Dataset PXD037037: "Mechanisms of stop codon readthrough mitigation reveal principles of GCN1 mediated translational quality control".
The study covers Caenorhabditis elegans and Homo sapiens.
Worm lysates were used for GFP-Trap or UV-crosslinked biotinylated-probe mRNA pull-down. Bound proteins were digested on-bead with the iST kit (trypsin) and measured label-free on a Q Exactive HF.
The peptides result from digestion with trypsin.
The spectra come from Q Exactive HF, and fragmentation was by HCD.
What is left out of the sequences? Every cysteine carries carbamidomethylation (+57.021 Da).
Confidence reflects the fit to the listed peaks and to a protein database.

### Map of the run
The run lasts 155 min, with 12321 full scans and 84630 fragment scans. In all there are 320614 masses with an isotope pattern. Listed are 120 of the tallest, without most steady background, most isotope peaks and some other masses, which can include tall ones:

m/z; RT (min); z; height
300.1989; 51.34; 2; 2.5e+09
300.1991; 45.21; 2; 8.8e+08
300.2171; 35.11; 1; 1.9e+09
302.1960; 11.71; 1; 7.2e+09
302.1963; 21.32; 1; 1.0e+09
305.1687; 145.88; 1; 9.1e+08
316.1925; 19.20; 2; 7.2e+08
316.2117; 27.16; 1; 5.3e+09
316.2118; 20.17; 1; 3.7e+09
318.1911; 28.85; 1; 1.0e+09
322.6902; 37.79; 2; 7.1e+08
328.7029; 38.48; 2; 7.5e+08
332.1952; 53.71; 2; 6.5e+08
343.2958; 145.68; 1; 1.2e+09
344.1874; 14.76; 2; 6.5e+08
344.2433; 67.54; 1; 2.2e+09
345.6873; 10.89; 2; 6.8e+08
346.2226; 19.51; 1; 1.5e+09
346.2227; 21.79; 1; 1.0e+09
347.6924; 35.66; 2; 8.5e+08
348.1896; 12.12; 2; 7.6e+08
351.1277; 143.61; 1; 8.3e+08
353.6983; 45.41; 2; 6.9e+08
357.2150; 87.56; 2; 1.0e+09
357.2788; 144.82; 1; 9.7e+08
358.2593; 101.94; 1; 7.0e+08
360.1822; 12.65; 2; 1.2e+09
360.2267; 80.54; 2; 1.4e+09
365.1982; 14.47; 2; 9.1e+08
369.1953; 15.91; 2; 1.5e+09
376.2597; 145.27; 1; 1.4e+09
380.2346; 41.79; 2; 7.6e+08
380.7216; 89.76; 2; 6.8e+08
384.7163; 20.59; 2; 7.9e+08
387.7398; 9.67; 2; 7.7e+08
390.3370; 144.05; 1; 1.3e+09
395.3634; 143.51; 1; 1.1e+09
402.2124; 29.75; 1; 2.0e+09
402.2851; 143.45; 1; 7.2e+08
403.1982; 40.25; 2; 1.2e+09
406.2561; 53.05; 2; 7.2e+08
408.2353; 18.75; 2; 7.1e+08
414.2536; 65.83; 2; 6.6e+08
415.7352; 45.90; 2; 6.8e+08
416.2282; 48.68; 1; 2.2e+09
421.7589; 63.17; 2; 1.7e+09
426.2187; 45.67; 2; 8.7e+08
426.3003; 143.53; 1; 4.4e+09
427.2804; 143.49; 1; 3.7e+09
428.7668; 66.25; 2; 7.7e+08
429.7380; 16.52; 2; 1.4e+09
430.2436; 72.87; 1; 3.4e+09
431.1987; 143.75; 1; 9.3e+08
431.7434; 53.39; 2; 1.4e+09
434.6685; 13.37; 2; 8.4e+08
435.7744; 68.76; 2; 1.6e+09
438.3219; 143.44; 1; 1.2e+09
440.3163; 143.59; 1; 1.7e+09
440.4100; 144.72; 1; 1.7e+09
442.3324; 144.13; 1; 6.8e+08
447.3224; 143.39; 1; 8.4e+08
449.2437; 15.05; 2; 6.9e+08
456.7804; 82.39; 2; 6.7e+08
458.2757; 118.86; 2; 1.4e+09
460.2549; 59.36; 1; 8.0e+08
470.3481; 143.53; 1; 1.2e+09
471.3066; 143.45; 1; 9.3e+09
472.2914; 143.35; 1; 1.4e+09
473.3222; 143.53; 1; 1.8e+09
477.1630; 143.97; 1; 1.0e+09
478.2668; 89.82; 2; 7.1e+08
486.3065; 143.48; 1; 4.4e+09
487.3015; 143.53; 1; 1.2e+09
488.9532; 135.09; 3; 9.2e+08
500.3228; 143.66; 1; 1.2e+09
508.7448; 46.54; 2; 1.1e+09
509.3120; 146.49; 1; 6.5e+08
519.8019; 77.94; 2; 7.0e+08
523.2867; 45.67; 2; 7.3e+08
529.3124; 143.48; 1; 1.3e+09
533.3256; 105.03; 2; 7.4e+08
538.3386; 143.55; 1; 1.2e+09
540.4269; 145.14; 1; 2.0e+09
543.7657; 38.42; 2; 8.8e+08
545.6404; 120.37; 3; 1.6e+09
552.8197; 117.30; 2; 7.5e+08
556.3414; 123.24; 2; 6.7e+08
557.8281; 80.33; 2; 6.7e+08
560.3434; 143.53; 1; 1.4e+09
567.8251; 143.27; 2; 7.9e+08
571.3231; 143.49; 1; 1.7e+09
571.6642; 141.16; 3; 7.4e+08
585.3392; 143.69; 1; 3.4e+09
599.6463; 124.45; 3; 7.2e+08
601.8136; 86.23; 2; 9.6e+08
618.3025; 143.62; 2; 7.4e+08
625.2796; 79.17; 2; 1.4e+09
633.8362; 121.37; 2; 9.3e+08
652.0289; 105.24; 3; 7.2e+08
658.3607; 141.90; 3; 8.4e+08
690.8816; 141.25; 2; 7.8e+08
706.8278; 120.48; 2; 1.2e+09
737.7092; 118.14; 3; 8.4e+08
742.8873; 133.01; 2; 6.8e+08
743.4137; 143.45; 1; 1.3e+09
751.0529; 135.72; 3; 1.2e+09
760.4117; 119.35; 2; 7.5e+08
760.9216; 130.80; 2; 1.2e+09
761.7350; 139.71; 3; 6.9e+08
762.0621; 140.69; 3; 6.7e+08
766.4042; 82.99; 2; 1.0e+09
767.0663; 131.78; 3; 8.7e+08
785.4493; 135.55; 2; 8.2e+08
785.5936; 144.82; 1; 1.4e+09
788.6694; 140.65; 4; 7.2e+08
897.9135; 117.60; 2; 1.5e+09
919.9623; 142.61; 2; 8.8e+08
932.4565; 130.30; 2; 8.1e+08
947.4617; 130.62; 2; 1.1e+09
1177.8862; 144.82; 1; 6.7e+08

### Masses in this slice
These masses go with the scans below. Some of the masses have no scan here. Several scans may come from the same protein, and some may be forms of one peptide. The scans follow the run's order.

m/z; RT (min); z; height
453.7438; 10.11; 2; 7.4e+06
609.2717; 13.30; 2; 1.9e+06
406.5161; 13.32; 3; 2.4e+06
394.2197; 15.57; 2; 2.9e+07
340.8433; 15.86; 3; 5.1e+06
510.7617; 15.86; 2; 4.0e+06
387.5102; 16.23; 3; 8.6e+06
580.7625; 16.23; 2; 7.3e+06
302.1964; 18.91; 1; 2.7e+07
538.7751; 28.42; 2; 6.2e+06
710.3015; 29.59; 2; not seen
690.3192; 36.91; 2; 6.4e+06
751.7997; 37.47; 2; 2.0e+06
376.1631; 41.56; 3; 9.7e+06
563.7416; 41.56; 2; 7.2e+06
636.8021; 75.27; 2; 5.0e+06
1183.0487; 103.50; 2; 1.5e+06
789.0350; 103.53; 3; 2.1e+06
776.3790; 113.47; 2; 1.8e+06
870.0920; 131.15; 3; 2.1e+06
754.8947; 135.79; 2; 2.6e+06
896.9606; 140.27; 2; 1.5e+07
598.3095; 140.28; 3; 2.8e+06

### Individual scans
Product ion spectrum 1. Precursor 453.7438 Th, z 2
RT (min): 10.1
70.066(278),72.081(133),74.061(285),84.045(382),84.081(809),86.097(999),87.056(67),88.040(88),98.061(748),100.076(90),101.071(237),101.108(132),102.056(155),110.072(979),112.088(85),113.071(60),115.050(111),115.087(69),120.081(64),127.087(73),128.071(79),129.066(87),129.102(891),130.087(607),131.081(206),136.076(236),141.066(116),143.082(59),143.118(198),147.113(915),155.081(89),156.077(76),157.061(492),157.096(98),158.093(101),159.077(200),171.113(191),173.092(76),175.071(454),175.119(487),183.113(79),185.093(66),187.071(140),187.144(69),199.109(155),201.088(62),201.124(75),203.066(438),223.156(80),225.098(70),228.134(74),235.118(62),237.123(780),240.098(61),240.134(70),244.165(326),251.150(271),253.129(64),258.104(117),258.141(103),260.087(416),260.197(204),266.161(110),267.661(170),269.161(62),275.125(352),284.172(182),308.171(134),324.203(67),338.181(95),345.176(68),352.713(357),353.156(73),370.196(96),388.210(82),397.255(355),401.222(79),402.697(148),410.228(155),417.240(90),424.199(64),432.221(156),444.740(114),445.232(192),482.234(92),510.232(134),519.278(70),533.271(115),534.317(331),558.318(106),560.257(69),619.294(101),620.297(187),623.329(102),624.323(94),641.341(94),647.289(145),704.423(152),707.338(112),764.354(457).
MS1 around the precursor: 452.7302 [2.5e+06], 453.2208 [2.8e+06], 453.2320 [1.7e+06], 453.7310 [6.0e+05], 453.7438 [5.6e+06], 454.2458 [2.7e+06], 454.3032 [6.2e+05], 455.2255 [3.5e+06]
Annotated peaks: 84.081: imm. K-NH3 | 86.097: imm. L/I | 101.108: imm. K | 110.072: imm. H | 129.102: y(1)-H2O+ | 130.087: y(1)-NH3+ | 147.113: y(1)+ | 175.071: a(2)+ | 203.066: b(2)+ | 260.087: b(3)+ | 260.197: y(2)+ | 267.661: y(4)++ | 308.171: internal GLH | 324.203: y(5)++ | 352.713: y(6)++ | 388.210: internal LHH | 397.255: y(3)+ | 410.228: y(7)++ | 444.740: p-H2O++ | 445.232: p-NH3++ | 482.234: a(5)+ | 510.232: b(5)+ | 534.317: y(4)+ | 619.294: a(6)+ | 647.289: b(6)+ | 704.423: y(6)+
Potential peptides: {"SN(+0.98)GLHHLK": "99%"}
Protein: Chitin-binding type-2 domain-containing protein (C39D10.7, Q18529)

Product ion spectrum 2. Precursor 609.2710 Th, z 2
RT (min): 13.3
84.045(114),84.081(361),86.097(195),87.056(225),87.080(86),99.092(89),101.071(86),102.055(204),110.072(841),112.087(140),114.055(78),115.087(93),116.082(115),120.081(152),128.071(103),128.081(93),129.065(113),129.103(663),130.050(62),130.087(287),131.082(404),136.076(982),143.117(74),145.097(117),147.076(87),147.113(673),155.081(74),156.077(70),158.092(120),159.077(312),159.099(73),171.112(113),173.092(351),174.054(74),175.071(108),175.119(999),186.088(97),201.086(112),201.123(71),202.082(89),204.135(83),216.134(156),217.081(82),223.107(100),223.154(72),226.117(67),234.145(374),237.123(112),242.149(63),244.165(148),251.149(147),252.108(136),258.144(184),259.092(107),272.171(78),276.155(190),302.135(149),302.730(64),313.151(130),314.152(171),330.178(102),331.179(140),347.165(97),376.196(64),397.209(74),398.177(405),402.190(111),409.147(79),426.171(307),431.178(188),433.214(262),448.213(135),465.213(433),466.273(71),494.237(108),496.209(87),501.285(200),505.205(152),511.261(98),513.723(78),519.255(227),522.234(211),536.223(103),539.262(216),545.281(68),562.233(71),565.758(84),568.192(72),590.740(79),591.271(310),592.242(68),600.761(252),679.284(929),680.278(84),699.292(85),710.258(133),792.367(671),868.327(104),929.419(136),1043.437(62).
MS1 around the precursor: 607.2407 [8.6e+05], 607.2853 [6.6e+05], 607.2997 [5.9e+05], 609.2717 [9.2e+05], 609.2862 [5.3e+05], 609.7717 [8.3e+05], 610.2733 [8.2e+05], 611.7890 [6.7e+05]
Annotated peaks: 86.097: imm. L/I | 87.056: imm. N | 110.072: imm. H | 112.087: imm. R-NH3 | 147.076: a(2)+ | 158.092: y(1)-NH3+ | 175.071: b(2)+ | 175.119: y(1)+ | 347.165: y(3)+ | 398.177: a(4)+ | 409.147: b(4)-NH3+ | 426.171: b(4)+ | 448.213: y(4)+ | 465.213: y(8)++ | 511.261: a(5)+ | 513.723: y(9)-NH3++ | 519.255: y(5)+ | 522.234: y(9)++ | 539.262: b(5)+ | 565.758: y(10)++ | 600.761: p-NH3++ | 679.284: y(6)+ | 699.292: b(6)+ | 792.367: y(7)+ | 929.419: y(8)+ | 1043.437: b(10)+
Potential peptides: {"SSNHLCATGDR": "99%"}
Protein: Chitin-binding type-2 domain-containing protein (C39D10.7, Q18529)

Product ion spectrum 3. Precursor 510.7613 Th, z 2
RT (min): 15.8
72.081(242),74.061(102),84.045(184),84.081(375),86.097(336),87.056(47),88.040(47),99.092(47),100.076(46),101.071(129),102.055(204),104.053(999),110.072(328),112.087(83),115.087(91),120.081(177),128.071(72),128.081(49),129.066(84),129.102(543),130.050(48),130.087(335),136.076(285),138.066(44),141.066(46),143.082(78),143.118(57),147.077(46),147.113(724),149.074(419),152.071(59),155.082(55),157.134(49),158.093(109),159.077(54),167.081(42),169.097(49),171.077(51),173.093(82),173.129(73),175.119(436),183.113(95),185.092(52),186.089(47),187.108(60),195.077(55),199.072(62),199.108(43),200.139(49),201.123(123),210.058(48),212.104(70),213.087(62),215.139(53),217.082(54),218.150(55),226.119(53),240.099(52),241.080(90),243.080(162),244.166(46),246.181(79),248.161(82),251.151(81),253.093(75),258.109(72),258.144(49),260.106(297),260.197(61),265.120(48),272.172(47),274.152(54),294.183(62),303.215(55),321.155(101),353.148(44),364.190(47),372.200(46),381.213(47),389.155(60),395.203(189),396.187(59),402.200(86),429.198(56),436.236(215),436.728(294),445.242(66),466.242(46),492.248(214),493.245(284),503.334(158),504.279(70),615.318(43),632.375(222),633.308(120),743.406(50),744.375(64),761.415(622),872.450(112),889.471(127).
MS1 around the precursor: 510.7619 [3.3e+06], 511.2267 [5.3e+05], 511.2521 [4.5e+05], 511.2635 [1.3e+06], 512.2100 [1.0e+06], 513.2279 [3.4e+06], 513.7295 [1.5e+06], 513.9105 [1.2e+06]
Annotated peaks: 84.045: imm. E-H2O | 84.081: imm. K-NH3 | 86.097: imm. L/I | 101.071: imm. Q | 102.055: imm. E | 104.053: imm. M | 112.087: imm. R-NH3 | 129.102: y(1)-H2O+ | 130.087: y(1)-NH3+ | 147.113: y(1)+ | 243.080: b(2)-NH3+ | 260.106: b(2)+ | 303.215: y(2)+ | 372.200: y(6)-H2O++ | 381.213: y(6)++ | 389.155: b(3)+ | 429.198: b(7)-NH3++ | 436.236: y(7)-H2O++ | 436.728: y(7)-NH3++ | 445.242: y(7)++ | 503.334: y(4)+ | 632.375: y(5)+ | 743.406: y(6)-H2O+ | 744.375: y(6)-NH3+ | 761.415: y(6)+ | 872.450: y(7)-NH3+ | 889.471: y(7)+
Potential peptides: {"MQEESLRK": "99%"}
Protein: ATPase family AAA domain-containing protein 3 (atad-3, Q20748)

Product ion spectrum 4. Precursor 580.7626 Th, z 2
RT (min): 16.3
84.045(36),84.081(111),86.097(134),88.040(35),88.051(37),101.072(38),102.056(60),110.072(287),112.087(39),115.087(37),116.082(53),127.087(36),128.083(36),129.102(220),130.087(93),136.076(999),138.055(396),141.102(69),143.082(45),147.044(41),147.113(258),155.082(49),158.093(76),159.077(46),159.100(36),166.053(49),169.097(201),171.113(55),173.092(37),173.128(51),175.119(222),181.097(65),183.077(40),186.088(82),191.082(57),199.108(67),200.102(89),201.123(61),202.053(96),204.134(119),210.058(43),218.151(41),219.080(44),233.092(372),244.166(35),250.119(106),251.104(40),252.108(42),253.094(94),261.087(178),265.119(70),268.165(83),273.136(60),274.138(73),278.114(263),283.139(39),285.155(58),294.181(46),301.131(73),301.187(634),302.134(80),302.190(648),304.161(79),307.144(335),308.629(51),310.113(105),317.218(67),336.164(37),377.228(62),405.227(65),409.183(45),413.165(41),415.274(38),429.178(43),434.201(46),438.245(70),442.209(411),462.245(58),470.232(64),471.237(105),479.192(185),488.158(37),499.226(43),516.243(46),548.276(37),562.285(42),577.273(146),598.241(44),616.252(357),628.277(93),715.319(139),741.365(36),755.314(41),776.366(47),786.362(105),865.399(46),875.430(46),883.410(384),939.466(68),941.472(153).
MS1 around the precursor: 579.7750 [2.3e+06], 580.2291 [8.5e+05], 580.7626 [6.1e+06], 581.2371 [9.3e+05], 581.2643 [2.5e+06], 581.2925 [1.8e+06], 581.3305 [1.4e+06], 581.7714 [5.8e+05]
Annotated peaks: 84.081: imm. K-NH3 | 88.040: imm. D | 110.072: imm. H | 129.102: y(1)-H2O+ | 130.087: y(1)-NH3+ | 136.076: imm. Y | 147.113: y(1)+ | 250.119: a(2)+ | 261.087: b(2)-NH3+ | 268.165: internal PAV | 278.114: b(2)+ | 283.139: internal NPA | 307.144: y(2)+ | 308.629: y(5)++ | 310.113: internal HGD | 405.227: internal PAVH | 409.183: internal VHGD | 429.178: b(4)-NH3+ | 442.209: y(8)++ | 462.245: internal PAVHG | 479.192: y(4)+ | 499.226: y(9)++ | 577.273: internal PAVHGD | 598.241: y(5)-H2O+ | 616.252: y(5)+ | 715.319: y(6)+ | 786.362: y(7)+ | 865.399: y(8)-H2O+ | 883.410: y(8)+
Potential peptides: {"YNPAVHGDCK": "99%"}
Protein: Chitin-binding type-2 domain-containing protein (C39D10.7, Q18529)

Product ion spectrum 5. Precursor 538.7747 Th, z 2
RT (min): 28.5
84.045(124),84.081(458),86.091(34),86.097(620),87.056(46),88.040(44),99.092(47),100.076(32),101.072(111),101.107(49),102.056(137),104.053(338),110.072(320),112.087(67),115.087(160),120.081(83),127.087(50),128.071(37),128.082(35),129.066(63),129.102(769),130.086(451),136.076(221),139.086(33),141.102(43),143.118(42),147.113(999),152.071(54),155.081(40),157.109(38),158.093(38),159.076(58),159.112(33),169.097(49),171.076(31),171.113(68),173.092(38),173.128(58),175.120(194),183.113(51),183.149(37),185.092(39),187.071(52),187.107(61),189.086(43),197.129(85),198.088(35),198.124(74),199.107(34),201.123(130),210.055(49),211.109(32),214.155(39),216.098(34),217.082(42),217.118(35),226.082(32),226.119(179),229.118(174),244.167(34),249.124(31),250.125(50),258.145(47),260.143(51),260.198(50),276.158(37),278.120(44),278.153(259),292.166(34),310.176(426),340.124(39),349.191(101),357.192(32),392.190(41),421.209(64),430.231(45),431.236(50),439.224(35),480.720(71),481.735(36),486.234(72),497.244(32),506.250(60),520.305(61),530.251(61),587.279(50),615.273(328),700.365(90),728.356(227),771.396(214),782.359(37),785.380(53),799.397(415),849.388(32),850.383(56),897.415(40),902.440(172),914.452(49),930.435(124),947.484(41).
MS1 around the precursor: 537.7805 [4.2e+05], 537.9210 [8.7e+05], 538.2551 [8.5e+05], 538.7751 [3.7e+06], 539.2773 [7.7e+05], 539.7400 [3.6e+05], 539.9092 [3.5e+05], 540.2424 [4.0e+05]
Annotated peaks: 84.045: imm. E-H2O | 84.081: imm. K-NH3 | 86.097: imm. L/I | 101.107: imm. K | 102.056: imm. E | 104.053: imm. M | 112.087: imm. R-NH3 | 129.102: y(1)-H2O+ | 130.086: y(1)-NH3+ | 147.113: y(1)+ | 260.143: y(2)-H2O+ | 278.153: y(2)+ | 349.191: y(3)+ | 357.192: b(3)+ | 486.234: b(4)+ | 587.279: a(5)+ | 615.273: b(5)+ | 700.365: a(6)+ | 728.356: b(6)+ | 771.396: a(7)+ | 782.359: b(7)-NH3+ | 799.397: b(7)+ | 902.440: y(8)-H2O+ | 930.435: b(8)+
Potential peptides: {"RAEEELAMK": "99%"}
Protein: ATPase family AAA domain-containing protein 3 (atad-3, Q20748)

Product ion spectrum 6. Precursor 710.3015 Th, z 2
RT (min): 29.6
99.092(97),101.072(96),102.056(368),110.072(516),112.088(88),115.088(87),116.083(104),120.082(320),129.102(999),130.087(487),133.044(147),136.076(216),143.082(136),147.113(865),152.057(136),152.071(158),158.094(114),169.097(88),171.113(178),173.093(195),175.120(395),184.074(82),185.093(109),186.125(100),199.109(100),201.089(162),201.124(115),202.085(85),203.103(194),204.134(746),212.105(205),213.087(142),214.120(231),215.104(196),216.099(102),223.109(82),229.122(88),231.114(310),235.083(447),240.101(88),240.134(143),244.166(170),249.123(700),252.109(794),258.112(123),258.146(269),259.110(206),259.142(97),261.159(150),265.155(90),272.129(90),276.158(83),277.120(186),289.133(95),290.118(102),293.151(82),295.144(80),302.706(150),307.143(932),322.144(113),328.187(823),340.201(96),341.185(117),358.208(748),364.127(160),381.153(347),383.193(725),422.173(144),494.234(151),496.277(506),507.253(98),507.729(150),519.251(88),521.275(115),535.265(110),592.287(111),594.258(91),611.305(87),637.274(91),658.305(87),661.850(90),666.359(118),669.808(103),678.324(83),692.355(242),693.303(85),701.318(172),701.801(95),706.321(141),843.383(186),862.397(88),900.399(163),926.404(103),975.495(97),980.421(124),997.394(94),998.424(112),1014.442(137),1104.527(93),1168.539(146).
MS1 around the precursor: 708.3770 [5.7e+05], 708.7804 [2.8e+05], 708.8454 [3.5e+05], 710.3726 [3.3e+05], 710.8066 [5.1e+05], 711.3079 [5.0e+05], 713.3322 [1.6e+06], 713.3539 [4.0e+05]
Annotated peaks: 102.056: a(1)+ | 110.072: imm. H | 120.082: imm. F | 129.102: y(1)-H2O+ | 130.087: y(1)-NH3+ | 133.044: imm. C(cam) | 147.113: y(1)+ | 249.123: a(2)+ | 259.110: b(2)-H2O+ | 277.120: b(2)+ | 289.133: y(2)-H2O+ | 290.118: y(2)-NH3+ | 307.143: y(2)+ | 422.173: y(3)+ | 507.729: y(9)++ | 592.287: y(5)+ | 637.274: y(11)-NH3++ | 701.801: p-NH3++ | 706.321: y(6)+ | 843.383: y(7)+ | 900.399: y(8)+ | 980.421: b(9)-H2O+ | 998.424: b(9)+ | 1014.442: y(9)+
Potential peptides: {"EFENGHNGLDCK": "99%"}
Protein: Chitin-binding type-2 domain-containing protein (C39D10.7, Q18529)
Looks chimeric with: NHEIEEM(+15.99)YPNK (2+), giving 252.109: b(2)+ | 261.159: y(2)+ | 358.208: y(3)+ | 381.153: b(3)+ | 494.234: b(4)+ | 521.275: y(4)+

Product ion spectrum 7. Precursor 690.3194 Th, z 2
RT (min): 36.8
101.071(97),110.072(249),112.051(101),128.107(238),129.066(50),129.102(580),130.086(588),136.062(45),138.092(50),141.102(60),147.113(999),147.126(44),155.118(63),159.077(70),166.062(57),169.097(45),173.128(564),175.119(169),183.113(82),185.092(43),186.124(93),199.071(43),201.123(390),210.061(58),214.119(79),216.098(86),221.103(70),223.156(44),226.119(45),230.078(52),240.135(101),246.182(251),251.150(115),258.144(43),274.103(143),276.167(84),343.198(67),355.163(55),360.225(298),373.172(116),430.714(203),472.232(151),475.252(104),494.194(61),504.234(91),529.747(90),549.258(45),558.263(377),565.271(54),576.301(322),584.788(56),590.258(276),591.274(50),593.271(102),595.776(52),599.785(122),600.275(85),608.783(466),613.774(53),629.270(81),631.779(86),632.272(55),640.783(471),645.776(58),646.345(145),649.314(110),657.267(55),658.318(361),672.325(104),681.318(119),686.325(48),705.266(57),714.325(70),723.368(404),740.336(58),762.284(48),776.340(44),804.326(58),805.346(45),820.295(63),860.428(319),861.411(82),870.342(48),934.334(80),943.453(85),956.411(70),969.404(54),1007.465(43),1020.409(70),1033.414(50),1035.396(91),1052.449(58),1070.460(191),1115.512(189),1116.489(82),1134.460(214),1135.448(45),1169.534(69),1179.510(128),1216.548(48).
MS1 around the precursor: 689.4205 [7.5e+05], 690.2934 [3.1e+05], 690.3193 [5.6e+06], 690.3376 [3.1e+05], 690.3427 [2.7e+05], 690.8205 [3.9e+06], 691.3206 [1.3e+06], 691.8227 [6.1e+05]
Annotated peaks: 110.072: imm. H | 129.102: y(1)-H2O+ | 130.086: y(1)-NH3+ | 147.113: y(1)+ | 159.077: internal TG | 173.128: a(2)+ | 183.113: b(2)-H2O+ | 186.124: internal NV-CO | 201.123: b(2)+ | 214.119: internal NV | 230.078: internal DN | 240.135: b(3)-H2O+ | 246.182: y(2)+ | 258.144: b(3)+ | 274.103: internal TGD | 343.198: y(3)-NH3+ | 355.163: b(4)-H2O+ | 360.225: y(3)+ | 373.172: b(4)+ | 430.714: y(7)++ | 472.232: y(8)-CH4SO++ | 475.252: y(4)+ | 504.234: y(8)++ | 558.263: y(10)-CH4SO++ | 576.301: y(5)+ | 590.258: y(10)++ | 593.271: b(6)-CH4SO+ | 608.783: y(11)-CH4SO++ | 629.270: a(6)+ | 631.779: y(11)-H2O++ | 632.272: y(11)-NH3++ | 640.783: y(11)++ | 657.267: b(6)+ | 658.318: p-CH4SO++ | 681.318: p-H2O++ | 723.368: y(6)+ | 740.336: b(7)-CH4SO+ | 860.428: y(7)+ | 956.411: b(9)-CH4SO+ | 1007.465: y(8)+ | 1020.409: b(9)+ | 1070.460: b(10)-CH4SO+ | 1115.512: y(10)-CH4SO+ | 1134.460: b(10)+ | 1179.510: y(10)+
Potential peptides: {"VTGDM(+15.99)HFTDNVK": "99%"}
Protein: Chitin-binding type-2 domain-containing protein (C39D10.7, Q18529)

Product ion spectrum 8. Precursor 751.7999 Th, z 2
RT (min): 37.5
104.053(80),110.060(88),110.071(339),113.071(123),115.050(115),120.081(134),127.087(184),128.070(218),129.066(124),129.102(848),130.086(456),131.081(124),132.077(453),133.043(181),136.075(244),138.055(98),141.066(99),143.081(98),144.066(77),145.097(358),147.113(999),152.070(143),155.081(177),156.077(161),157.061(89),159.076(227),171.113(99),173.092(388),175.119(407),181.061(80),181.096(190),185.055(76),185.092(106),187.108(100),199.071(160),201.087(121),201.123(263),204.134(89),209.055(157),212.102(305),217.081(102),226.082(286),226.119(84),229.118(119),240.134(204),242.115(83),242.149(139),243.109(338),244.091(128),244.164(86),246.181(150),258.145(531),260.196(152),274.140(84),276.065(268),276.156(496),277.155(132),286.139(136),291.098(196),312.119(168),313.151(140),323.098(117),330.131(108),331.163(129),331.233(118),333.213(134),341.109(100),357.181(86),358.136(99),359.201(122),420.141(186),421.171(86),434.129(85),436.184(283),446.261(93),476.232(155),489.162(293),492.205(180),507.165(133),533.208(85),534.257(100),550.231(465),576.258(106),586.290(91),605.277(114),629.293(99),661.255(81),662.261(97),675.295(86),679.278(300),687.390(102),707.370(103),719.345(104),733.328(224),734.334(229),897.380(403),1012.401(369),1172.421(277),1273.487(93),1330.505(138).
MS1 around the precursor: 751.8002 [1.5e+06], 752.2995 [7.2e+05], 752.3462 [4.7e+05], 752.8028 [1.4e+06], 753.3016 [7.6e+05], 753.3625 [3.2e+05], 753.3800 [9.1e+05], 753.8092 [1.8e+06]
Annotated peaks: 120.081: imm. F | 129.102: y(1)-H2O+ | 130.086: y(1)-NH3+ | 133.043: imm. C(cam) | 145.097: a(2)+ | 147.113: y(1)+ | 155.081: b(2)-H2O+ | 173.092: b(2)+ | 212.102: b(3)-H2O+ | 258.145: y(2)-H2O+ | 276.156: y(2)+ | 313.151: b(4)-H2O+ | 331.163: b(4)+ | 436.184: y(3)+ | 533.208: y(4)-NH3+ | 550.231: y(4)+ | 661.255: y(5)-H2O+ | 679.278: y(5)+ | 897.380: y(7)+ | 1012.401: y(8)+ | 1273.487: y(10)+ | 1330.505: y(11)+
Potential peptides: {"ATGTCDFAENCEK": "99%"}
Protein: Chitin-binding type-2 domain-containing protein (C39D10.7, Q18529)

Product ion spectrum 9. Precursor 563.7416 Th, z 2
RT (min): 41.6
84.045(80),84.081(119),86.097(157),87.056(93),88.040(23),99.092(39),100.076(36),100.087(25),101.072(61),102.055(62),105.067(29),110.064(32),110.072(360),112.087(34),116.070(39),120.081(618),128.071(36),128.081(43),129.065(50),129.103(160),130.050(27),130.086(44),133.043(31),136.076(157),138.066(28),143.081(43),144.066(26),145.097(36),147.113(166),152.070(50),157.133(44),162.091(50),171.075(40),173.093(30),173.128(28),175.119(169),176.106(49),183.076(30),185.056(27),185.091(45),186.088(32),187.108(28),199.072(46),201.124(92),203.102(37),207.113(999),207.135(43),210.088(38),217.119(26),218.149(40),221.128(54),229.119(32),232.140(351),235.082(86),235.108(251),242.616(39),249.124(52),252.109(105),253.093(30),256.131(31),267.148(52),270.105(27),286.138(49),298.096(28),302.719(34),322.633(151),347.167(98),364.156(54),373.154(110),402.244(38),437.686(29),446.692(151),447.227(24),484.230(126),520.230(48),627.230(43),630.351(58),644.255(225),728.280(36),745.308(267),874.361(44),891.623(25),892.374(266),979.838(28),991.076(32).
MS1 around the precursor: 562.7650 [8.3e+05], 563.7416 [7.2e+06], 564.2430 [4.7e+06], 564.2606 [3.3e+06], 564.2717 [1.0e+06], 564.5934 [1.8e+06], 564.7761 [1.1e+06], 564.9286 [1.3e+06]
Annotated peaks: 88.040: imm. D | 110.072: imm. H | 112.087: imm. R-NH3 | 120.081: imm. F | 133.043: imm. C(cam) | 175.119: y(1)+ | 207.113: a(2)+ | 221.128: internal FT-CO | 232.140: y(2)+ | 235.108: b(2)+ | 242.616: y(4)++ | 249.124: internal FT | 253.093: internal HD | 298.096: internal CH | 322.633: y(5)++ | 347.167: y(3)+ | 364.156: y(6)-H2O++ | 373.154: y(6)++ | 437.686: y(7)-H2O++ | 446.692: y(7)++ | 484.230: y(4)+ | 520.230: y(8)++ | 627.230: y(5)-NH3+ | 644.255: y(5)+ | 728.280: y(6)-NH3+ | 745.308: y(6)+ | 874.361: y(7)-H2O+ | 892.374: y(7)+
Potential peptides: {"SFFTCHDGR": "99%"}
Protein: Chitin-binding type-2 domain-containing protein (C39D10.7, Q18529)

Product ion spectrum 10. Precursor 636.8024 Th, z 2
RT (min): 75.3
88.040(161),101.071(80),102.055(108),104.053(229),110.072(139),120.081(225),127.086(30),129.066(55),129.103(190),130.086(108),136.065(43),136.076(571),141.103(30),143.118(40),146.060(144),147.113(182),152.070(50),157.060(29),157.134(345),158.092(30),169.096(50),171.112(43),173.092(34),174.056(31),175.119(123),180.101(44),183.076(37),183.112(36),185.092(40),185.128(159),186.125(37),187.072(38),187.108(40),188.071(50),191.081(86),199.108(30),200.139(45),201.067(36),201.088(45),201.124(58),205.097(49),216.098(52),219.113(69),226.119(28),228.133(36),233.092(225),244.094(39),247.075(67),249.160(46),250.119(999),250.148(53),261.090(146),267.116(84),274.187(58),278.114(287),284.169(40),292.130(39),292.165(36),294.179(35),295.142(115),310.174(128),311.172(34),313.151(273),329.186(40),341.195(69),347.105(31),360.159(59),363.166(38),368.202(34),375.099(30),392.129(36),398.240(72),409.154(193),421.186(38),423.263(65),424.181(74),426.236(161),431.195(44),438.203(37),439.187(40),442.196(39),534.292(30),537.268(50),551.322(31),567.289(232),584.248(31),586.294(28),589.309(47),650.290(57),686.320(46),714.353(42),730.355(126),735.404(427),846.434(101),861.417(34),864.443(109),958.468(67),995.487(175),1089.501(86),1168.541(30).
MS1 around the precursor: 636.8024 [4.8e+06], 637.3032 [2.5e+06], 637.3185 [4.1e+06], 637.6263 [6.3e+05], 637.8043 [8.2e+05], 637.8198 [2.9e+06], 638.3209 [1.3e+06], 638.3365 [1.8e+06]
Annotated peaks: 101.071: imm. Q | 102.055: imm. E | 104.053: imm. M | 129.103: y(1)-H2O+ | 130.086: y(1)-NH3+ | 136.076: imm. Y | 147.113: y(1)+ | 185.092: internal PS | 216.098: internal SQ | 250.119: a(2)+ | 261.090: b(2)-NH3+ | 278.114: b(2)+ | 292.165: y(2)-H2O+ | 295.142: internal PSQ-H2O | 310.174: y(2)+ | 311.172: y(5)-NH3++ | 313.151: internal PSQ | 368.202: y(6)++ | 392.129: b(3)-NH3+ | 409.154: b(3)+ | 423.263: y(3)+ | 426.236: internal PSQI | 442.196: internal EPSQ | 534.292: y(4)-NH3+ | 551.322: y(4)+ | 735.404: y(6)+ | 846.434: y(7)-H2O+ | 864.443: y(7)+ | 995.487: y(8)+
Potential peptides: {"NYMEPSQIYK": "99%"}
Protein: Chitin-binding type-2 domain-containing protein (C39D10.7, Q18529)
Looks chimeric with: AIMDIYPEGHK (2+), giving 185.128: b(2)+ | 341.195: y(3)+ | 431.195: b(4)+ | 567.289: y(5)+ | 730.355: y(6)+ | 958.468: y(8)+ | 1089.501: y(9)+

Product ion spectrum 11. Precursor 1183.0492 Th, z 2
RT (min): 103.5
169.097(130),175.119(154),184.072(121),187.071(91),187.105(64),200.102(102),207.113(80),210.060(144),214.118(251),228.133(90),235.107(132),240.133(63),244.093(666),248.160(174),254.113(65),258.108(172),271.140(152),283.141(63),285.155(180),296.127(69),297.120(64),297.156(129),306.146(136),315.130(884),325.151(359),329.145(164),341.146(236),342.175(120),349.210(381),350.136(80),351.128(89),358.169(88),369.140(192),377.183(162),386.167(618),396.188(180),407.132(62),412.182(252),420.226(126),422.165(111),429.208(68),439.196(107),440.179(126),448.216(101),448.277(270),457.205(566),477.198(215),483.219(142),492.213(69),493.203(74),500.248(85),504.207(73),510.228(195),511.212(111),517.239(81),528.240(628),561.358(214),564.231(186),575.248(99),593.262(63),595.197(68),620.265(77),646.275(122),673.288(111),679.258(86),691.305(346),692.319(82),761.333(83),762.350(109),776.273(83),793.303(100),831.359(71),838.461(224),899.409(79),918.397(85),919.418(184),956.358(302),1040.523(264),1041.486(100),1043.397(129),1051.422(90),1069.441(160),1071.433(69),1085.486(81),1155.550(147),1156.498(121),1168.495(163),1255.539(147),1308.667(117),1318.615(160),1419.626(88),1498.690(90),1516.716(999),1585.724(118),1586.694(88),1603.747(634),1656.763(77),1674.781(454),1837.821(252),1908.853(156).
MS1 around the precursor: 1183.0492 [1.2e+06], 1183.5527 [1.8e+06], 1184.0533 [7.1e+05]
Annotated peaks: 200.102: internal QA | 207.113: internal AY-CO | 214.118: internal AAA | 235.107: internal AY | 244.093: b(2)+ | 248.160: y(2)+ | 271.140: internal QAA | 285.155: internal AAAA | 297.120: b(3)-H2O+ | 306.146: internal AAY | 315.130: b(3)+ | 342.175: internal QAAA | 349.210: y(3)+ | 358.169: a(4)+ | 369.140: b(4)-NH3+ | 377.183: internal AAAY | 386.167: b(4)+ | 429.208: a(5)+ | 439.196: b(5)-H2O+ | 440.179: b(5)-NH3+ | 448.277: y(4)+ | 457.205: b(5)+ | 477.198: internal PTYD | 500.248: a(6)+ | 510.228: b(6)-H2O+ | 511.212: b(6)-NH3+ | 528.240: b(6)+ | 561.358: y(5)+ | 564.231: internal PTYDS | 673.288: b(7)-H2O+ | 679.258: internal PTYDSD | 691.305: b(7)+ | 831.359: b(9)-H2O+ | 838.461: y(7)+ | 919.418: y(16)++ | 1040.523: y(9)+ | 1155.550: y(10)+ | 1318.615: y(11)+ | 1498.690: y(13)-H2O+ | 1516.716: y(13)+ | 1585.724: y(14)-H2O+ | 1603.747: y(14)+ | 1656.763: y(15)-H2O+ | 1674.781: y(15)+
Potential peptides: {"DQAAAAYASPTYDSDNYIVTTK": "99%"}
Protein: Chitin-binding type-2 domain-containing protein (C39D10.7, Q18529)

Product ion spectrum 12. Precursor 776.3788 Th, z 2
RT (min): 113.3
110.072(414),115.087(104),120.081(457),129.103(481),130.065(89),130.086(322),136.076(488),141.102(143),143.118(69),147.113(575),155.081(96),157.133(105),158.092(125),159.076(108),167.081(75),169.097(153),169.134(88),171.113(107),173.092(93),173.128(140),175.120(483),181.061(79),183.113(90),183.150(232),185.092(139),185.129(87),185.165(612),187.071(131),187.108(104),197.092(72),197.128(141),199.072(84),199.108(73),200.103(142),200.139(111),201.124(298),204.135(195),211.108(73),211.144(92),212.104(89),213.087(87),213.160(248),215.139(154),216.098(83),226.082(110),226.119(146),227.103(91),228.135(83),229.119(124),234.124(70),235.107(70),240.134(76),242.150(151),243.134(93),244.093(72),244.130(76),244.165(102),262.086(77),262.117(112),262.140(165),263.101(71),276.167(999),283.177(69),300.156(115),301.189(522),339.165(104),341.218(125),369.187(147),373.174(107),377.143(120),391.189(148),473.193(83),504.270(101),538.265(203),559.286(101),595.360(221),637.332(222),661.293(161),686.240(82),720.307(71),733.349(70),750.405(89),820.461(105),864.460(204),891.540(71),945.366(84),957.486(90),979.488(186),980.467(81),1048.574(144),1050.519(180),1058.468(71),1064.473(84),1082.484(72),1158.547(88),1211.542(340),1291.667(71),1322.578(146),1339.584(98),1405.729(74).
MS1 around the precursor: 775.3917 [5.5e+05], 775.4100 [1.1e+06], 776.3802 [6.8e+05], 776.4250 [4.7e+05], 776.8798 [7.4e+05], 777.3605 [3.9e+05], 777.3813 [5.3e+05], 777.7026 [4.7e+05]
Annotated peaks: 120.081: imm. F | 158.092: y(1)-NH3+ | 175.120: y(1)+ | 185.165: a(2)+ | 213.160: b(2)+ | 276.167: y(2)+ | 341.218: b(3)+ | 391.189: y(3)+ | 538.265: y(4)+ | 637.332: y(5)+ | 661.293: y(11)-H2O++ | 750.405: y(6)+ | 980.467: y(8)+ | 1211.542: y(10)+ | 1322.578: y(11)-NH3+ | 1339.584: y(11)+
Potential peptides: {"VIQCADN(+0.98)LVFDTR": "20%", "VIQ(+0.98)CADNLVFDTR": "10%", "other": "70%"}
Protein: Chitin-binding type-2 domain-containing protein (C39D10.7, Q18529), if the peptide is right

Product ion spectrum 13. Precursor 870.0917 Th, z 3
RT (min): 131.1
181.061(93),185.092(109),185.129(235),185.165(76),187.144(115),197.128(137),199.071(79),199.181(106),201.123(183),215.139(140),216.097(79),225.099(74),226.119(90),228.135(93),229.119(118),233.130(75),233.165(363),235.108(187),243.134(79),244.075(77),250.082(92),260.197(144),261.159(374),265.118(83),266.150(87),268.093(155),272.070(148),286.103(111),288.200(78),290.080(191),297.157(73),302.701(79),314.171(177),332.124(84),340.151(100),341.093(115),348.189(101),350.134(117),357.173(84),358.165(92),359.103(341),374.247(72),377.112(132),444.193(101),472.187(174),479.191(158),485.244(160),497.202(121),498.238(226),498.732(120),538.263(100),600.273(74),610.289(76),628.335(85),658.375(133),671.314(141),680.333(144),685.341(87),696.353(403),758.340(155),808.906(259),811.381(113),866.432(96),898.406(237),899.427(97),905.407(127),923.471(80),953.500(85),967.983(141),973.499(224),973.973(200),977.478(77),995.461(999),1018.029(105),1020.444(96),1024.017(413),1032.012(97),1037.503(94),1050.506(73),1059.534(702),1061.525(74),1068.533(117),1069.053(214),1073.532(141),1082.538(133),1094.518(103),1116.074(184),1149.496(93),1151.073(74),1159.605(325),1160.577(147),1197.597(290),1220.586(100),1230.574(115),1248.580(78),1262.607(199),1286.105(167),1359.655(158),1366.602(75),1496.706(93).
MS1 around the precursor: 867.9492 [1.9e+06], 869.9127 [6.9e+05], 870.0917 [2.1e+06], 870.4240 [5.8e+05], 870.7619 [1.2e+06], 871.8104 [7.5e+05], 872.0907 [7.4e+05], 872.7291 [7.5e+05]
Annotated peaks: 185.092: internal PS | 185.129: internal IA | 187.144: internal TL-CO | 197.128: internal VP | 201.123: internal SI | 215.139: internal TL | 229.119: internal LD | 266.150: internal PPA | 272.070: b(2)-H2O+ | 288.200: y(2)+ | 290.080: b(2)+ | 332.124: internal SDF-H2O | 350.134: internal SDF | 359.103: b(3)-H2O+ | 377.112: b(3)+ | 472.187: b(4)-H2O+ | 498.238: y(8)++ | 680.333: y(12)++ | 696.353: y(5)+ | 808.906: y(14)++ | 811.381: y(6)+ | 866.432: y(15)++ | 898.406: y(7)+ | 973.499: y(17)++ | 995.461: y(8)+ | 1024.017: y(18)++ | 1059.534: y(19)++ | 1094.518: y(9)+ | 1116.074: y(20)++ | 1151.073: y(21)-NH3++ | 1159.605: y(21)++ | 1220.586: a(11)+ | 1230.574: b(11)-H2O+ | 1248.580: b(11)+ | 1262.607: y(11)+ | 1359.655: y(12)+ | 1496.706: b(14)-NH3+
Potential peptides: {"ECSIATTLDRTPPAVPSDFCTIR picked at isotope +1": "99%"}
Protein: Chitin-binding type-2 domain-containing protein (C39D10.7, Q18529)

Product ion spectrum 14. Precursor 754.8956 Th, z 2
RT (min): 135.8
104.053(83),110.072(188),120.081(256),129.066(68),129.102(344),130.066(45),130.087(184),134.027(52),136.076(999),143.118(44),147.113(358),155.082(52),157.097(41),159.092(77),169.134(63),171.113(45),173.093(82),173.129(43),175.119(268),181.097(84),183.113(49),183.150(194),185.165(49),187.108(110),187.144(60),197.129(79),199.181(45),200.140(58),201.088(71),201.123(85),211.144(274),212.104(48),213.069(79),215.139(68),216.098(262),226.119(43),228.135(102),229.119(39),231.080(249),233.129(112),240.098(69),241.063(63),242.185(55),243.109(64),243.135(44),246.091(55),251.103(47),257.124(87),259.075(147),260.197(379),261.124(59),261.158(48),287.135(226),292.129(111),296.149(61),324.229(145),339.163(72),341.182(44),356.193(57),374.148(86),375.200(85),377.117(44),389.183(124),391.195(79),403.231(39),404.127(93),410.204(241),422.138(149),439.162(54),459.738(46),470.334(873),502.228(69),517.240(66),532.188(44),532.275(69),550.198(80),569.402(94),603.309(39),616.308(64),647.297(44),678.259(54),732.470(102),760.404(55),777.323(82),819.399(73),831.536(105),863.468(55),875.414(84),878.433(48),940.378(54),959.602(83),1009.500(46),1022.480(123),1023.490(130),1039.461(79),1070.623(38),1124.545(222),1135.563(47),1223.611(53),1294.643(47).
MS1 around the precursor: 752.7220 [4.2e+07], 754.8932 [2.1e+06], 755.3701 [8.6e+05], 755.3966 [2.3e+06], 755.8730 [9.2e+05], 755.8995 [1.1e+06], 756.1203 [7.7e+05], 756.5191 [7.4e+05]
Annotated peaks: no assignments
Potential peptides: not identified

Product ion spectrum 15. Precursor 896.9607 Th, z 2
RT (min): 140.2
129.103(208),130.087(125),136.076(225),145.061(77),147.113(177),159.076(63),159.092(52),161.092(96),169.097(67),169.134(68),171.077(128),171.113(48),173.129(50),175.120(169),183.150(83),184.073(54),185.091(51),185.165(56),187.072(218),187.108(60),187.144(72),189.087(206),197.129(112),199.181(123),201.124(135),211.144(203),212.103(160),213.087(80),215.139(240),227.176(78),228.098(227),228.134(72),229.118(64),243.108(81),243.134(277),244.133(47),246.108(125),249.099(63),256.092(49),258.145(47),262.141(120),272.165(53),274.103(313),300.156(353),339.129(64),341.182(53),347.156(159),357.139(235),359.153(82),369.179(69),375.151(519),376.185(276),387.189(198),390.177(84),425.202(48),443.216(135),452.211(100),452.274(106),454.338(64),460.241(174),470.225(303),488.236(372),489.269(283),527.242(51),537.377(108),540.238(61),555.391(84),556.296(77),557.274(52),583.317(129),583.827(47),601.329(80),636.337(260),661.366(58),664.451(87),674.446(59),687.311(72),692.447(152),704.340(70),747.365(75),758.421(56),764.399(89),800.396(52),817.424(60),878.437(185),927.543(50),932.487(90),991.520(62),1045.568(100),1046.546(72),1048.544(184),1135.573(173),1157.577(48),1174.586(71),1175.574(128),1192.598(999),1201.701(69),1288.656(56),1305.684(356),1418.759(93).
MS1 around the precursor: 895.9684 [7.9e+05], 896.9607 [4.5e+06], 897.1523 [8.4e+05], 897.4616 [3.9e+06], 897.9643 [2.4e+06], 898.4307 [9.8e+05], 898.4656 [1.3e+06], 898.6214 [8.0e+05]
Annotated peaks: 129.103: y(1)-H2O+ | 130.087: y(1)-NH3+ | 145.061: internal SG | 147.113: y(1)+ | 159.076: internal GE-CO | 161.092: a(2)+ | 171.077: b(2)-H2O+ | 171.113: internal IG | 187.072: internal GE | 189.087: b(2)+ | 199.181: internal LI-CO | 215.139: internal EL-CO | 227.176: internal LI | 228.098: b(3)-H2O+ | 228.134: internal LN | 243.108: internal NQ | 243.134: internal EL | 244.133: y(2)-H2O+ | 246.108: b(3)+ | 256.092: internal SGE-H2O | 258.145: internal IGS | 262.141: y(2)+ | 274.103: internal SGE | 300.156: internal GEL | 347.156: a(4)+ | 357.139: b(4)-H2O+ | 359.153: y(3)-NH3+ | 375.151: b(4)+ | 376.185: y(3)+ | 387.189: internal SGEL | 390.177: internal NQF | 460.241: a(5)+ | 470.225: b(5)-H2O+ | 488.236: b(5)+ | 489.269: y(4)+ | 583.317: b(6)-H2O+ | 601.329: b(6)+ | 636.337: y(5)+ | 747.365: y(6)-NH3+ | 764.399: y(6)+ | 878.437: y(7)+ | 991.520: y(8)+ | 1048.544: y(9)+ | 1135.573: y(10)+ | 1157.577: b(12)+ | 1174.586: y(11)-H2O+ | 1175.574: y(11)-NH3+ | 1192.598: y(11)+ | 1288.656: y(12)-NH3+ | 1305.684: y(12)+ | 1418.759: y(13)+
Potential peptides: {"TSGELIGSGLNQFLNDK": "99%"}
Protein: ATPase family AAA domain-containing protein 3 (atad-3, Q20748)

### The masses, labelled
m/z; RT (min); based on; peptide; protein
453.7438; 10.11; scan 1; SN(+0.98)GLHHLK; C39D10.7
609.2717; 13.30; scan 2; SSNHLCATGDR; C39D10.7
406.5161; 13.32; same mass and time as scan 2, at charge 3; SSNHLCATGDR; C39D10.7
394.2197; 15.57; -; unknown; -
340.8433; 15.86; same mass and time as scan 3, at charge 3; MQEESLRK; atad-3
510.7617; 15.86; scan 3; MQEESLRK; atad-3
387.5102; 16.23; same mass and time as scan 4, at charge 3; YNPAVHGDCK; C39D10.7
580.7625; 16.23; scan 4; YNPAVHGDCK; C39D10.7
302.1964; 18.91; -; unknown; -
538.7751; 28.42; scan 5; RAEEELAMK; atad-3
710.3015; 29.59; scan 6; EFENGHNGLDCK; C39D10.7
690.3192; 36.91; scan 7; VTGDM(+15.99)HFTDNVK; C39D10.7
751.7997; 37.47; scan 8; ATGTCDFAENCEK; C39D10.7
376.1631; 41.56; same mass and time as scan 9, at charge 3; SFFTCHDGR; C39D10.7
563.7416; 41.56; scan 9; SFFTCHDGR; C39D10.7
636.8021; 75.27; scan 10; NYMEPSQIYK; C39D10.7
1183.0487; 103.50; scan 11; DQAAAAYASPTYDSDNYIVTTK; C39D10.7
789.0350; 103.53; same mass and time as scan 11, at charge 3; DQAAAAYASPTYDSDNYIVTTK; C39D10.7
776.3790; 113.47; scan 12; VIQCADN(+0.98)LVFDTR (only a guess); C39D10.7, if the peptide is right
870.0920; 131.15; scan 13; ECSIATTLDRTPPAVPSDFCTIR picked at isotope +1; C39D10.7
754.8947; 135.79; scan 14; unknown; -
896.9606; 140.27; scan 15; TSGELIGSGLNQFLNDK; atad-3
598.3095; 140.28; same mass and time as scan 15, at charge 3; TSGELIGSGLNQFLNDK; atad-3

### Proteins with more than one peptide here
- Scans 1, 2, 4, 6, 7, 8, 9, 10, 11 and 13: 10 peptides of Chitin-binding type-2 domain-containing protein (C39D10.7, Q18529). These scans cover residues 74-84, 157-202, 331-340, 435-443, 458-480 and 991-1021 of its 1171 residues. Scan 12 may belong here too.
- Scans 3, 5 and 15: 3 peptides of ATPase family AAA domain-containing protein 3 (atad-3, Q20748). These scans cover residues 137-145, 148-155 and 225-241 of its 595 residues.